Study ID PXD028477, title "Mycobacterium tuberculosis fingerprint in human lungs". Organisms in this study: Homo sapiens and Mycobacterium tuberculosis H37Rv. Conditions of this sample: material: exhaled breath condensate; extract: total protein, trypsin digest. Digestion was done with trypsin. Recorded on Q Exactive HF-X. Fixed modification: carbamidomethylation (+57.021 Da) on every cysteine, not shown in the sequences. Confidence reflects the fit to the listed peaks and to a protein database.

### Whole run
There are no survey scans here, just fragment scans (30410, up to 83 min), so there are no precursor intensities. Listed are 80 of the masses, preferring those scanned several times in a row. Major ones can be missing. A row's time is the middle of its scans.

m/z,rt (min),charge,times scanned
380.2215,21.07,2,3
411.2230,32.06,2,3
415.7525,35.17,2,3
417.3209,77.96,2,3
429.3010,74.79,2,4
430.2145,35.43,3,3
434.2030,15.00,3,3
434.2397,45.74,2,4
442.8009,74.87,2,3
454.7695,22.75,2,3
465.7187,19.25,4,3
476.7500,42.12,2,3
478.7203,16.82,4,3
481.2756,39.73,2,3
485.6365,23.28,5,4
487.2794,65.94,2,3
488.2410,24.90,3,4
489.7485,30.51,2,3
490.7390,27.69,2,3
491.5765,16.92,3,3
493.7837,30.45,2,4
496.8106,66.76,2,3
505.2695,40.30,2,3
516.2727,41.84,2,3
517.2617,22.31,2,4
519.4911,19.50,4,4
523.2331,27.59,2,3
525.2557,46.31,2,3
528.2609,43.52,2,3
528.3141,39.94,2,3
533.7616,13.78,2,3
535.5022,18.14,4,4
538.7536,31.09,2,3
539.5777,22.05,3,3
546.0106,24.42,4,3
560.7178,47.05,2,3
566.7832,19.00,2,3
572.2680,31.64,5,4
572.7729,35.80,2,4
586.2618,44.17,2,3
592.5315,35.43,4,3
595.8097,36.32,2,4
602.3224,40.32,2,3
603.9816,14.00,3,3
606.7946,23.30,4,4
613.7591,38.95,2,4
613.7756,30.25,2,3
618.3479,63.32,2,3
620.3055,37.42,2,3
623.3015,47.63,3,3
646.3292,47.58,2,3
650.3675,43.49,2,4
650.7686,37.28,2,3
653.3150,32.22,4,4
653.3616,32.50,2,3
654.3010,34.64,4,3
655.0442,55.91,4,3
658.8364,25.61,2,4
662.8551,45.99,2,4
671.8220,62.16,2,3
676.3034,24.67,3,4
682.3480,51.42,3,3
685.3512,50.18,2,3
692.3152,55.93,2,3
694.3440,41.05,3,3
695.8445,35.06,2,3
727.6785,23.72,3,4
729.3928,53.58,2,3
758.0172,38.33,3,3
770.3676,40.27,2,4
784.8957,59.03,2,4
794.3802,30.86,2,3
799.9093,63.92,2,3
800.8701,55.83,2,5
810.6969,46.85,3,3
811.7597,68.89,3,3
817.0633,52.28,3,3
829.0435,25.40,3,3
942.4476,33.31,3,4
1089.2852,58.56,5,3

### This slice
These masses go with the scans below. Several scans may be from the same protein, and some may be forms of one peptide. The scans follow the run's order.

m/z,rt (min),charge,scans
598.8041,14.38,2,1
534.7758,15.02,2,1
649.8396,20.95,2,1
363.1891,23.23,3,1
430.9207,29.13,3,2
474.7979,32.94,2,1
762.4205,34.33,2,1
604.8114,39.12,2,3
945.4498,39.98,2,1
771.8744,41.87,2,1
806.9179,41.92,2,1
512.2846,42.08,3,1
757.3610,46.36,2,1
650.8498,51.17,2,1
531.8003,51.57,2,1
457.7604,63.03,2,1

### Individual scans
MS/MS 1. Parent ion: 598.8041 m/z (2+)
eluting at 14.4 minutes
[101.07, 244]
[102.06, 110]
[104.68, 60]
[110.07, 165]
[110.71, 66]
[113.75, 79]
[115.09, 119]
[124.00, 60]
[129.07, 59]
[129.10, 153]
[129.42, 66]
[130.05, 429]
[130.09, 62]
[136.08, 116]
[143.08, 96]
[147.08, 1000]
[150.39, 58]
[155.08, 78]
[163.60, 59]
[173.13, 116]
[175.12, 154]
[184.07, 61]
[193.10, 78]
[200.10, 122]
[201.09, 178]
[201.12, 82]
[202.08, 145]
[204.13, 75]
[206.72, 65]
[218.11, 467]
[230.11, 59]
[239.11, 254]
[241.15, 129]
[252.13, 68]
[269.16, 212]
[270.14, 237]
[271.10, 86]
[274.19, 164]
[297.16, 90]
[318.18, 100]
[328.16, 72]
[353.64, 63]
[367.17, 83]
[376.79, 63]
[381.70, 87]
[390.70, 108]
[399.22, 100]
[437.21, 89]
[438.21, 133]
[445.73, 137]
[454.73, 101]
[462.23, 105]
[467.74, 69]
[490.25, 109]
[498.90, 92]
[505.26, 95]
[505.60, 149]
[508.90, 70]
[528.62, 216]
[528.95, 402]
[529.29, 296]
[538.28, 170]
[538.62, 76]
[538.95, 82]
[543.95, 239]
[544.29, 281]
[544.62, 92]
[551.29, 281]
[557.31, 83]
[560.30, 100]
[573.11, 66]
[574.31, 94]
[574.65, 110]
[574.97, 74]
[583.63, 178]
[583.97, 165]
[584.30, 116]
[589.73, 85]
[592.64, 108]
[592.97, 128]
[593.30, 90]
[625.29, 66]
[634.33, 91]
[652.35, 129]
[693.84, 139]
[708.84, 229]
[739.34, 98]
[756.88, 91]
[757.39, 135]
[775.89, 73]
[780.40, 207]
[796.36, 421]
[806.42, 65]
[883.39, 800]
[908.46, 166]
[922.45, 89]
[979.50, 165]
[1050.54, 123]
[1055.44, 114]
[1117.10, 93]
Top candidate: THQALTQQAAQ
Chance of being right: 99%
Source protein: PspA protein (pspA, P9WHP5)
Identified fragments: 147.08 [y1], 218.11 [y2], 239.11 [b2], 367.17 [b3], 438.21 [b4], 551.29 [b5], 652.35 [b6], 780.40 [b7], 390.70 [b7(2+)], 908.46 [b8], 454.73 [b8(2+)], 979.50 [b9], 490.25 [b9(2+)], 1050.54 [b10], 129.07 [y1-H2O], 130.05 [y1-NH3], 200.10 [y2-H2O], 201.09 [y2-NH3], 634.33 [b6-H2O], 381.70 [b7-H2O(2+)], 445.73 [b8-H2O(2+)], 328.16 [int QQA], 101.07 [imm. Q], 110.07 [imm. H]

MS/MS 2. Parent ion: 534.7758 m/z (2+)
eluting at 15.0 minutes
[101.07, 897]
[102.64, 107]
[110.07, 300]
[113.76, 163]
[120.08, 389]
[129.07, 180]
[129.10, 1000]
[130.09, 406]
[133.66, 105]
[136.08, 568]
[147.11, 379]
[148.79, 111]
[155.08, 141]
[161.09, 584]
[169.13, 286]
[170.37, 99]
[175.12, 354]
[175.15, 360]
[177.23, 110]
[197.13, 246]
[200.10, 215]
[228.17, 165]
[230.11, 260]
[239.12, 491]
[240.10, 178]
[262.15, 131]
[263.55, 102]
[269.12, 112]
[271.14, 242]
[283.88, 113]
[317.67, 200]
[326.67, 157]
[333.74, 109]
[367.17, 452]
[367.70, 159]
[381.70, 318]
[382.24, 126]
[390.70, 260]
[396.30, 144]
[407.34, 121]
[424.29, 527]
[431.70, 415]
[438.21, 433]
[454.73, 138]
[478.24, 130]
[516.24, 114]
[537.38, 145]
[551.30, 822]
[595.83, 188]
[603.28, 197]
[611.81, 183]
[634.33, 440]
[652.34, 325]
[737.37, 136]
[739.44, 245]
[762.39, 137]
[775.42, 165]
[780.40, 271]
Compared with scan 1, this peptide measures about 128.06 Da lighter. The peaks in common include scan 1's b2, b3, b4, b5, b6, b7, b7(2+) and b8(2+).
Top candidate: THQALTQQAA
Chance of being right: 99%
Source protein: PspA protein (pspA, P9WHP5)
Identified fragments: 161.09 [y2], 239.12 [b2], 367.17 [b3], 438.21 [b4], 551.30 [b5], 652.34 [b6], 326.67 [b6(2+)], 780.40 [b7], 390.70 [b7(2+)], 454.73 [b8(2+)], 271.14 [y3-H2O], 634.33 [b6-H2O], 317.67 [b6-H2O(2+)], 762.39 [b7-H2O], 381.70 [b7-H2O(2+)], 101.07 [imm. Q], 110.07 [imm. H]

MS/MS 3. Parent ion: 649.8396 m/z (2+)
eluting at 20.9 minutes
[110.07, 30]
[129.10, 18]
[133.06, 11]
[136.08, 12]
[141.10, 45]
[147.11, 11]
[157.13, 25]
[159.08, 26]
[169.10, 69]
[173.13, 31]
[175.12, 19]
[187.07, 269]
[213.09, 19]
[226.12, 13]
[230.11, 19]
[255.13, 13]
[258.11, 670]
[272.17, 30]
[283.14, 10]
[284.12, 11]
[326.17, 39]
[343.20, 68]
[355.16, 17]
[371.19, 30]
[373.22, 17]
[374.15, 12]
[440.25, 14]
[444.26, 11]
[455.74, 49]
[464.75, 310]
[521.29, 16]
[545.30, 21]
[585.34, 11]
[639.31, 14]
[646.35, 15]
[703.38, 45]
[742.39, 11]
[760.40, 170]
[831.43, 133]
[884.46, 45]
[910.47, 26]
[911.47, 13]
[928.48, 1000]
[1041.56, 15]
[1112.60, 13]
Top candidate: GEALPAGGTTATPR
Chance of being right: 99%
Source protein: PspA protein (pspA, P9WHP5)
Identified fragments: 175.12 [y1], 272.17 [y2], 373.22 [y3], 444.26 [y4], 545.30 [y5], 646.35 [y6], 703.38 [y7], 760.40 [y8], 831.43 [y9], 928.48 [y10], 464.75 [y10(2+)], 1041.56 [y11], 521.29 [y11(2+)], 1112.60 [y12], 187.07 [b2], 258.11 [b3], 371.19 [b4], 742.39 [y8-H2O], 910.47 [y10-H2O], 911.47 [y10-NH3], 455.74 [y10-H2O(2+)], 159.08 [a2], 230.11 [a3], 343.20 [a4], 141.10 [int PA-CO], 169.10 [int PA], 226.12 [int PAG], 283.14 [int PAGG]

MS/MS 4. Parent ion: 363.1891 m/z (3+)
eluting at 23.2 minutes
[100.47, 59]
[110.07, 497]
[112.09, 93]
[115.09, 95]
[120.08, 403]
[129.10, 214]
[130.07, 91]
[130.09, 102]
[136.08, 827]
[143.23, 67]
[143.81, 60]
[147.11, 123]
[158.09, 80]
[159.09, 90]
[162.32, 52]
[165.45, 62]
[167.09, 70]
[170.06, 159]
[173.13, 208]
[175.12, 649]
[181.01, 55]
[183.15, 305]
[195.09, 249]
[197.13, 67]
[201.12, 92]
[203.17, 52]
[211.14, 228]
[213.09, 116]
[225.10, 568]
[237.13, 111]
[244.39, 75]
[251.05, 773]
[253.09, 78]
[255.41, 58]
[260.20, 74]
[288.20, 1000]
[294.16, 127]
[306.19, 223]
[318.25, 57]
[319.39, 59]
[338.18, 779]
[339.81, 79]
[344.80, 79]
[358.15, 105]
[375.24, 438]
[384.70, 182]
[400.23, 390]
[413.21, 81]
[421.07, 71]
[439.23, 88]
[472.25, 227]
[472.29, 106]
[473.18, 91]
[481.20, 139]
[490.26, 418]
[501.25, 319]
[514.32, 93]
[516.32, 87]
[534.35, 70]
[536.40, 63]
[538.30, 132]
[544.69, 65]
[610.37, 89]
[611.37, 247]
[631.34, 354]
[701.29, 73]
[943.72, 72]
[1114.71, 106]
Top candidate: SHLYPDSLR
Chance of being right: 99%
Source protein: Polyketide synthase-like Pks10 (pks10, P9WPF5)
Identified fragments: 175.12 [y1], 288.20 [y2], 375.24 [y3], 490.26 [y4], 294.16 [y5(2+)], 225.10 [b2], 338.18 [b3], 501.25 [b4], 158.09 [y1-NH3], 472.25 [y4-H2O], 173.13 [int SL-CO], 201.12 [int SL], 213.09 [int PD], 110.07 [imm. H], 112.09 [imm. R-NH3], 136.08 [imm. Y]

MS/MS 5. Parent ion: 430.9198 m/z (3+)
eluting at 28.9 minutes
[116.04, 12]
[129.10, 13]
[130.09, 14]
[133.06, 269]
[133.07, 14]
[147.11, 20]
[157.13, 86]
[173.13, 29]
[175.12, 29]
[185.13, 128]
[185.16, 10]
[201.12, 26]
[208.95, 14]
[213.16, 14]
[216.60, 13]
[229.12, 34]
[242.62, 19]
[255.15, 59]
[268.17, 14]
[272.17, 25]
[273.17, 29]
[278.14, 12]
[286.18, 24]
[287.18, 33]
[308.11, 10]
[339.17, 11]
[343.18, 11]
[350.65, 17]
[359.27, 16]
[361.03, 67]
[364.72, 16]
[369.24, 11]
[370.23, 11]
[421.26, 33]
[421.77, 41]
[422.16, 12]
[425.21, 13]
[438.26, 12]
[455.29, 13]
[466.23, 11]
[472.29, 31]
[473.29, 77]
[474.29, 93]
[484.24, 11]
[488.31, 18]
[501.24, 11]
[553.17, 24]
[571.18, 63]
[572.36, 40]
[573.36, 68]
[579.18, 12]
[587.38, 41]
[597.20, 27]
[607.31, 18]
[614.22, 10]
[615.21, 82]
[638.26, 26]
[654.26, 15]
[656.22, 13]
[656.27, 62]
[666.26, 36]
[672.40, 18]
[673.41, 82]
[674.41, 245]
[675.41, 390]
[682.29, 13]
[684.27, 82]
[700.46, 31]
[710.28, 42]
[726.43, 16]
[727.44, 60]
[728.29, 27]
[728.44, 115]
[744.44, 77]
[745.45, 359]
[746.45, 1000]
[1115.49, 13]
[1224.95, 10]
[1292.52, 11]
Top candidate: none found

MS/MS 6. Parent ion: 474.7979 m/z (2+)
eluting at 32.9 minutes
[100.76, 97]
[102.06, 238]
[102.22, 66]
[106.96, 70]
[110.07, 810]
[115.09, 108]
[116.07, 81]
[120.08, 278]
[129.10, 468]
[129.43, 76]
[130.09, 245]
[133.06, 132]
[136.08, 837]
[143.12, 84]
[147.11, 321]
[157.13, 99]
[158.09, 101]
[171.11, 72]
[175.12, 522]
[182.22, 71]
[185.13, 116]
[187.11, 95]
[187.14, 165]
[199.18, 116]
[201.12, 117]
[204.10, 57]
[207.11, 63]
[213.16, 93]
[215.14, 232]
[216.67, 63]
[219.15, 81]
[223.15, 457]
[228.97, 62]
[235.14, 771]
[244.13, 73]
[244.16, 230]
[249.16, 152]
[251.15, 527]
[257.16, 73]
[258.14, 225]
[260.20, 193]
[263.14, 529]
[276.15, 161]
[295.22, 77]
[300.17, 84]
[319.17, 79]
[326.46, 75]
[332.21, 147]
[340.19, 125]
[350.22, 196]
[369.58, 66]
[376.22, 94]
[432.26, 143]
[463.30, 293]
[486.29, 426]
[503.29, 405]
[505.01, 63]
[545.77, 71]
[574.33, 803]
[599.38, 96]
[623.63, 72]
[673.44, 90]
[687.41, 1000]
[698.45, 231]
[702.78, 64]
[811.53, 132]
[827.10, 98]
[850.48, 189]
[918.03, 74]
Top candidate: HLVLPLEK
Chance of being right: 99%
Source protein: Polyketide synthase-like Pks10 (pks10, P9WPF5)
Identified fragments: 147.11 [y1], 276.15 [y2], 486.29 [y4], 599.38 [y5], 698.45 [y6], 811.53 [y7], 251.15 [b2], 350.22 [b3], 463.30 [b4], 673.44 [b6], 129.10 [y1-H2O], 130.09 [y1-NH3], 258.14 [y2-H2O], 332.21 [b3-H2O], 223.15 [a2], 340.19 [int PLE], 102.06 [imm. E], 110.07 [imm. H]
Likely co-fragmented peptide: VYIAAISGR, 2+, precursor 475.28. Ions: 175.12 [y1], 263.14 [b2], 319.17 [y3], 376.22 [b3], 432.26 [y4], 503.29 [y5], 574.33 [y6], 687.41 [y7], 850.48 [y8]

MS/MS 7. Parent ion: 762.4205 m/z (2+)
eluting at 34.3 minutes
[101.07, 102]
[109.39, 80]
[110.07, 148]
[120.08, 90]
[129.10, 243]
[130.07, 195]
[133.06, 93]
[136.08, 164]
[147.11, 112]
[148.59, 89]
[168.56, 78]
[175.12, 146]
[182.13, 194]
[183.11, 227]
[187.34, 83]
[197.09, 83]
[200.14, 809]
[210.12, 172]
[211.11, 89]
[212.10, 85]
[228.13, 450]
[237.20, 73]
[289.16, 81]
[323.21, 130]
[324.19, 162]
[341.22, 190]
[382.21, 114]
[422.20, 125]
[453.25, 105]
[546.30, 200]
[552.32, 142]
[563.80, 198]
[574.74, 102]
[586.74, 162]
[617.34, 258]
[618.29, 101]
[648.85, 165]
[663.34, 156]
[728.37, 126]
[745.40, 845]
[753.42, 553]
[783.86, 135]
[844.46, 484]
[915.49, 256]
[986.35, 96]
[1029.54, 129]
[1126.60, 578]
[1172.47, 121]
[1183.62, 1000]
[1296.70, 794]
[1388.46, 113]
Top candidate: QVLGPNAVQAGSLNR
Chance of being right: 99%
Source protein: Alanine--tRNA ligase (alaS, P9WFW7)
Identified fragments: 175.12 [y1], 289.16 [y2], 546.30 [y5], 617.34 [y6], 745.40 [y7], 844.46 [y8], 915.49 [y9], 1029.54 [y10], 1126.60 [y11], 563.80 [y11(2+)], 1183.62 [y12], 1296.70 [y13], 648.85 [y13(2+)], 228.13 [b2], 341.22 [b3], 728.37 [y7-NH3], 210.12 [b2-H2O], 211.11 [b2-NH3], 323.21 [b3-H2O], 324.19 [b3-NH3], 663.34 [b7-NH3], 101.07 [a1], 200.14 [a2], 753.42 [precursor-H2O(2+)], 212.10 [int PN], 382.21 [int LGPN]

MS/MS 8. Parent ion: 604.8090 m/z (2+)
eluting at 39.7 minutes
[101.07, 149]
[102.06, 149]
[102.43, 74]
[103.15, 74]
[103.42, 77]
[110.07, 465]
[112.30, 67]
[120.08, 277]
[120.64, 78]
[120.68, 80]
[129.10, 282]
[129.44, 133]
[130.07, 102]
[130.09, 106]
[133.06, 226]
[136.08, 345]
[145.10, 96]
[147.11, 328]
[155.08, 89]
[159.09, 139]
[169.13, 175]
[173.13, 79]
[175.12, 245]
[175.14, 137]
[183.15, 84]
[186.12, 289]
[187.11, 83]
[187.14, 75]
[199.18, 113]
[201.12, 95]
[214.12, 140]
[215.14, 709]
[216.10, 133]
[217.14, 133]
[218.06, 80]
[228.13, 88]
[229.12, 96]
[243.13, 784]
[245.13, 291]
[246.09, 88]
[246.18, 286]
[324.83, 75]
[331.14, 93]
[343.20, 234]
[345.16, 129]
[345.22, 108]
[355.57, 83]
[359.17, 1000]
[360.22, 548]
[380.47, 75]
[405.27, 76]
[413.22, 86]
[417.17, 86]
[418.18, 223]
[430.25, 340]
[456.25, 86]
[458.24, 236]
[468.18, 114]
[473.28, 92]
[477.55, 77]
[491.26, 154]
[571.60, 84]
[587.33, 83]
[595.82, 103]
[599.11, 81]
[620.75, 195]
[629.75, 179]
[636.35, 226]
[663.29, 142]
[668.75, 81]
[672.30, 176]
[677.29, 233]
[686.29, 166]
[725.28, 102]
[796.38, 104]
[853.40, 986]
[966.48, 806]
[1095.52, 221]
Top candidate: IEIGCYQGLR
Chance of being right: 99%
Source protein: Small ribosomal subunit protein uS13 (rpsM, P9WH61)
Identified fragments: 175.12 [y1], 345.22 [y3], 473.28 [y4], 636.35 [y5], 796.38 [y6], 853.40 [y7], 966.48 [y8], 1095.52 [y9], 243.13 [b2], 456.25 [y4-NH3], 215.14 [a2], 331.14 [int IGC], 101.07 [imm. Q], 102.06 [imm. E], 136.08 [imm. Y]

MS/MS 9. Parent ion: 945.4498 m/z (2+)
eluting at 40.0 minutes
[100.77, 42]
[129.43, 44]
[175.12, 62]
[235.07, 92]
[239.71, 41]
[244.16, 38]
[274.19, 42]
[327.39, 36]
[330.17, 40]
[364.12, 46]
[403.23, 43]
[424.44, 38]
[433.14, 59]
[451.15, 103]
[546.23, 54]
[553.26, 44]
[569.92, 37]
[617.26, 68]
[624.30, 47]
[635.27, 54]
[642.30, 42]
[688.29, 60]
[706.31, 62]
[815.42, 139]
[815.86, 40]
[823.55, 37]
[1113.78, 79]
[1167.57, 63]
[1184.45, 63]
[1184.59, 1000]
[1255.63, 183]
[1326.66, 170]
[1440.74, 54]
Top candidate: SM[+15.9949]SELAAPGNTPSLDEVR
Chance of being right: 98%
Source protein: PspA protein (pspA, P9WHP5)
Identified fragments: 175.12 [y1], 274.19 [y2], 403.23 [y3], 815.42 [y7], 1184.59 [y11], 1255.63 [y12], 1326.66 [y13], 235.07 [b2], 451.15 [b4], 635.27 [b6], 706.31 [b7], 1167.57 [y11-NH3], 433.14 [b4-H2O], 546.23 [b5-H2O], 617.26 [b6-H2O], 642.30 [b7-CH4SO], 688.29 [b7-H2O], 330.17 [int SEL], 364.12 [int M[+15.9949]SE]

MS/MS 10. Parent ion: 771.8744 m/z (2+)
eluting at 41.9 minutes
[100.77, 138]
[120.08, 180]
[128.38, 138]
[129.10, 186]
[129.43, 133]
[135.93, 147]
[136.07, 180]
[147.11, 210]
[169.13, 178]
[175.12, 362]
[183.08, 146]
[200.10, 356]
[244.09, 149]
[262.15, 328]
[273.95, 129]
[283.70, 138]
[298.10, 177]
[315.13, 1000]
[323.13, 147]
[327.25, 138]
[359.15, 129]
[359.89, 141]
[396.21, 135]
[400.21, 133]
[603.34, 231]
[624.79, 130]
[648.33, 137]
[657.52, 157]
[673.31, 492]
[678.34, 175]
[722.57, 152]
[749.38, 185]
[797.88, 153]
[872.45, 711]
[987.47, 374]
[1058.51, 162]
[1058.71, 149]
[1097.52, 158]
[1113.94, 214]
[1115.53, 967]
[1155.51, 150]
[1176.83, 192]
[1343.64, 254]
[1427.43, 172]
Top candidate: AQDIGADGPDILDSR
Chance of being right: 99%
Source protein: Polyketide synthase-like Pks10 (pks10, P9WPF5)
Identified fragments: 175.12 [y1], 262.15 [y2], 603.34 [y5], 872.45 [y8], 987.47 [y9], 1058.51 [y10], 1115.53 [y11], 1343.64 [y13], 200.10 [b2], 315.13 [b3], 1097.52 [y11-H2O], 183.08 [b2-NH3], 298.10 [b3-NH3], 244.09 [int QD]

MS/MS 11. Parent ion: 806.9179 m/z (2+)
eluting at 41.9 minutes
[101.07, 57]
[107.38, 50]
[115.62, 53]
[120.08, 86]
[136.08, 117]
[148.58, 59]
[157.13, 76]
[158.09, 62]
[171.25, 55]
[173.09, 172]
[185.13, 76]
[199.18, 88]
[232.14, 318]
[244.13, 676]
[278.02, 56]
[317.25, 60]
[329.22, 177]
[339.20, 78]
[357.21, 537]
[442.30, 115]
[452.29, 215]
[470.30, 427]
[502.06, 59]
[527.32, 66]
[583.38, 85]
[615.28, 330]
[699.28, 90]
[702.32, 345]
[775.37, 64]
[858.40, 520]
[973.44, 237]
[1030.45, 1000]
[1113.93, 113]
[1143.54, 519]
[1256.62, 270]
Top candidate: TAAILIGDGVSPGNDGR
Chance of being right: 99%
Source protein: Alanine--tRNA ligase (alaS, P9WFW7)
Identified fragments: 232.14 [y2], 615.28 [y6], 702.32 [y7], 858.40 [y9], 973.44 [y10], 1030.45 [y11], 1143.54 [y12], 1256.62 [y13], 173.09 [b2], 244.13 [b3], 357.21 [b4], 470.30 [b5], 583.38 [b6], 158.09 [y1-NH3], 339.20 [b4-H2O], 452.29 [b5-H2O], 329.22 [a4], 442.30 [a5], 157.13 [int AI-CO], 185.13 [int AI]

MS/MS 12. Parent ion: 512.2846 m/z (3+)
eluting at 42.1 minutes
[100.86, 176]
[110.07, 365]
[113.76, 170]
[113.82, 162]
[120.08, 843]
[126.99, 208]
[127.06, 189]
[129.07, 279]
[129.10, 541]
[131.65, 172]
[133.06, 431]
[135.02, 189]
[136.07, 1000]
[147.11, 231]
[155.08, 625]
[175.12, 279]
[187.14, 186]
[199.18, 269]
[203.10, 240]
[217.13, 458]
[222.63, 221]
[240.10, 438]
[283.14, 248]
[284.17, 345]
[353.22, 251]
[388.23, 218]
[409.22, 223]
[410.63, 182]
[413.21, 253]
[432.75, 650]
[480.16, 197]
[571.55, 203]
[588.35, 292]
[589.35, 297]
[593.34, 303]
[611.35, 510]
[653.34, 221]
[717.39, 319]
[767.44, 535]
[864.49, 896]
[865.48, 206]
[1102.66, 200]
Top candidate: QQLGPFPGVVVEHK
Chance of being right: 90%
Source protein: Trehalose-phosphate phosphatase (otsB, P9WFZ5)
Identified fragments: 147.11 [y1], 284.17 [y2], 413.21 [y3], 611.35 [y5], 767.44 [y7], 864.49 [y8], 432.75 [y8(2+)], 129.10 [y1-H2O], 593.34 [y5-H2O], 240.10 [b2-NH3], 409.22 [b4-H2O], 653.34 [b6-H2O], 155.08 [int GP], 353.22 [int PGVV], 110.07 [imm. H], 120.08 [imm. F]

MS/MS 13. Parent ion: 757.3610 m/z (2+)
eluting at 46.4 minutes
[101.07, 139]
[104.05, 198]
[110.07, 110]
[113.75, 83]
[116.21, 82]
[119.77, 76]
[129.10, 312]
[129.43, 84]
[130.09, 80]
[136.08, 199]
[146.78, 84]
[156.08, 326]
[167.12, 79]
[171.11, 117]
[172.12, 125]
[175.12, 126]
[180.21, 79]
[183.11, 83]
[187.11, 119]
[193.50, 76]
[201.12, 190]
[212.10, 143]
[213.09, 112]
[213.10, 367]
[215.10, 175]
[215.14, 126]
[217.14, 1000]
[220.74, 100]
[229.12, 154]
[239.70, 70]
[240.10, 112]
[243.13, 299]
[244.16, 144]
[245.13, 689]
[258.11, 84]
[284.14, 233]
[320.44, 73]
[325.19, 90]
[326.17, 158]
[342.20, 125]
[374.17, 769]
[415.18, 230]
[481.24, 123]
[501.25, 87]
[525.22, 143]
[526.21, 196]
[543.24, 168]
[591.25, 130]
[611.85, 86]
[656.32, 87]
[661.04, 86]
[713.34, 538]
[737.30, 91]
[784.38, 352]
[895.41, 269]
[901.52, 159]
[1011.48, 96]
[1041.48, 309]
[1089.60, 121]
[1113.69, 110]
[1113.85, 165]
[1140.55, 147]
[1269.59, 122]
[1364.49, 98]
Top candidate: MLEVEQAGIQMAGH
Chance of being right: 99%
Source protein: PspA protein (pspA, P9WHP5)
Identified fragments: 156.08 [y1], 213.10 [y2], 284.14 [y3], 415.18 [y4], 543.24 [y5], 656.32 [y6], 713.34 [y7], 784.38 [y8], 1041.48 [y10], 1140.55 [y11], 1269.59 [y12], 245.13 [b2], 374.17 [b3], 526.21 [y5-NH3], 895.41 [y9-NH3], 217.14 [a2], 171.11 [int GI], 201.12 [int EV-CO], 215.14 [int LE-CO], 229.12 [int EV], 240.10 [int EQ-H2O], 243.13 [int LE], 258.11 [int EQ], 342.20 [int LEV], 101.07 [imm. Q], 104.05 [imm. M], 110.07 [imm. H]

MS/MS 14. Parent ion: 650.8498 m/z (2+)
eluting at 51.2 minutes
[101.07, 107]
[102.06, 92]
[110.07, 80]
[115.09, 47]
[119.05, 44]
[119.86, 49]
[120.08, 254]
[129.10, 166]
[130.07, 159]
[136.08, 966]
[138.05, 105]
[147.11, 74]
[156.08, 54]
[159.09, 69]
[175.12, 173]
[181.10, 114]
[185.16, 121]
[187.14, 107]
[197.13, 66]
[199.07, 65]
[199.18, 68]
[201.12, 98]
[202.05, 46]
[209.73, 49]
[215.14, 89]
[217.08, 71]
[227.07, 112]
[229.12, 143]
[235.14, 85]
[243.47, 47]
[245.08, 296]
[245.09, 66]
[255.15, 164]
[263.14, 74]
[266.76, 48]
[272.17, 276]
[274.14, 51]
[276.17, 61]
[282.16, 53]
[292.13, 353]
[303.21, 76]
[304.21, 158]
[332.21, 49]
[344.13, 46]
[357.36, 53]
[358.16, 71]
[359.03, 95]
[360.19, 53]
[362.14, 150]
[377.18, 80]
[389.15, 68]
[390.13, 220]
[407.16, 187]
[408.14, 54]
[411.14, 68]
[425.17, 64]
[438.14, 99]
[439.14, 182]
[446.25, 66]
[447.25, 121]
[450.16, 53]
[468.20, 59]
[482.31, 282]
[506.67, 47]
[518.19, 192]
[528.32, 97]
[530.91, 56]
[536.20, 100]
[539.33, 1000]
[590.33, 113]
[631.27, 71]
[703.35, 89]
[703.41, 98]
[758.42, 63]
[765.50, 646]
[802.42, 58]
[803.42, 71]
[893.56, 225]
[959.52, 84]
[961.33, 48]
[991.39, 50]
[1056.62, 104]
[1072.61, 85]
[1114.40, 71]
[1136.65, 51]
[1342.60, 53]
Top candidate: EDYQILGPLPR
Chance of being right: 99%
Source protein: Alanine--tRNA ligase (alaS, P9WFW7)
Identified fragments: 175.12 [y1], 272.17 [y2], 482.31 [y4], 539.33 [y5], 765.50 [y7], 893.56 [y8], 1056.62 [y9], 245.08 [b2], 408.14 [b3], 536.20 [b4], 255.15 [y2-NH3], 227.07 [b2-H2O], 390.13 [b3-H2O], 518.19 [b4-H2O], 631.27 [b5-H2O], 102.06 [a1], 217.08 [a2], 292.13 [int YQ], 407.16 [int DYQ], 101.07 [imm. Q], 136.08 [imm. Y]

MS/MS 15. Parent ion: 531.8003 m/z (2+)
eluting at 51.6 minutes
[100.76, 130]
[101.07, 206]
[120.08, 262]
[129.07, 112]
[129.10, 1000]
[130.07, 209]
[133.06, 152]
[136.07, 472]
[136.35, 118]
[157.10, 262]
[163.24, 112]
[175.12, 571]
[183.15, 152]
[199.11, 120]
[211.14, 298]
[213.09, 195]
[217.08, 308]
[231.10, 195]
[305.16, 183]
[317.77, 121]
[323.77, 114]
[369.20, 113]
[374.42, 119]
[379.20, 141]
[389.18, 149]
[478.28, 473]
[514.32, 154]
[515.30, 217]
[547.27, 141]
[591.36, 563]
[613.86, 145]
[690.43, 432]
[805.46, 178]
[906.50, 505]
Top candidate: GVTDVIVGFR
Chance of being right: 99%
Source protein: Uncharacterized protein Rv0940c (Rv0940c, P9WKP1)
Identified fragments: 175.12 [y1], 379.20 [y3], 478.28 [y4], 591.36 [y5], 690.43 [y6], 805.46 [y7], 906.50 [y8], 157.10 [b2], 305.16 [y2-NH3], 129.10 [a2], 217.08 [int TD], 120.08 [imm. F]

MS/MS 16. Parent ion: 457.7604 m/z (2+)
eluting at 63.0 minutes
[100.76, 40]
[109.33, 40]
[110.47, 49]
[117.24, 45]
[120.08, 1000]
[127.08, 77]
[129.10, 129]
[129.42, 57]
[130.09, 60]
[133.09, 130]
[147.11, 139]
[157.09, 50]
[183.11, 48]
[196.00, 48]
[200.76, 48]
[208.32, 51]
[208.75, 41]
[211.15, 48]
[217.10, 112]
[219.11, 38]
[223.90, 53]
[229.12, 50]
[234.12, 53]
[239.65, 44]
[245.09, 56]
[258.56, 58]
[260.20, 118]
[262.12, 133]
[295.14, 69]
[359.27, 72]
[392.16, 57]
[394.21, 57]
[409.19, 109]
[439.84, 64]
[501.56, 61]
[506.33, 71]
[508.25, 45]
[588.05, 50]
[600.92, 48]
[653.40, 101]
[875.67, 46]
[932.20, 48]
Top candidate: FNFFVLK
Chance of being right: 98%
Source protein: Uncharacterized protein Rv0940c (Rv0940c, P9WKP1)
Identified fragments: 147.11 [y1], 260.20 [y2], 359.27 [y3], 506.33 [y4], 653.40 [y5], 262.12 [b2], 409.19 [b3], 129.10 [y1-H2O], 130.09 [y1-NH3], 245.09 [b2-NH3], 392.16 [b3-NH3], 234.12 [a2], 295.14 [int FF], 394.21 [int FFV], 508.25 [int NFFV], 120.08 [imm. F]

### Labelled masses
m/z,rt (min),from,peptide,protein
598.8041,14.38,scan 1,THQALTQQAAQ,pspA
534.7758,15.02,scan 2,THQALTQQAA,pspA
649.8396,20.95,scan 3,GEALPAGGTTATPR,pspA
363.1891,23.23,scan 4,SHLYPDSLR,pks10
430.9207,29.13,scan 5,no label,-
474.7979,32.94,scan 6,HLVLPLEK,pks10
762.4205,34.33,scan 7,QVLGPNAVQAGSLNR,alaS
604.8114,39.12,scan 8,IEIGCYQGLR,rpsM
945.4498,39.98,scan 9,SM[+15.9949]SELAAPGNTPSLDEVR,pspA
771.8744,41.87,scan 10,AQDIGADGPDILDSR,pks10
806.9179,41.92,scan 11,TAAILIGDGVSPGNDGR,alaS
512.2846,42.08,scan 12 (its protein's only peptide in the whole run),QQLGPFPGVVVEHK,otsB (rests on one peptide)
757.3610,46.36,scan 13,MLEVEQAGIQMAGH,pspA
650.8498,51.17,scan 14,EDYQILGPLPR,alaS
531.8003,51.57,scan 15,GVTDVIVGFR,Rv0940c
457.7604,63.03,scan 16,FNFFVLK,Rv0940c

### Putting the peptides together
- Scans 1, 2, 3, 9 and 13: 5 peptides of PspA protein (pspA, P9WHP5). These scans cover residues 40-50, 173-190, 215-228 and 240-253 of its 270 residues.
- Scans 4, 6 and 10: 3 peptides of Polyketide synthase-like Pks10 (pks10, P9WPF5). These scans cover residues 51-58 and 203-226 of its 353 residues.
- Scans 7, 11 and 14: 3 peptides of Alanine--tRNA ligase (alaS, P9WFW7). These scans cover residues 215-225, 288-304 and 596-610 of its 904 residues.
- Scans 15 and 16: 2 peptides of Uncharacterized protein Rv0940c (Rv0940c, P9WKP1). These scans cover residues 81-87 and 249-258 of its 288 residues.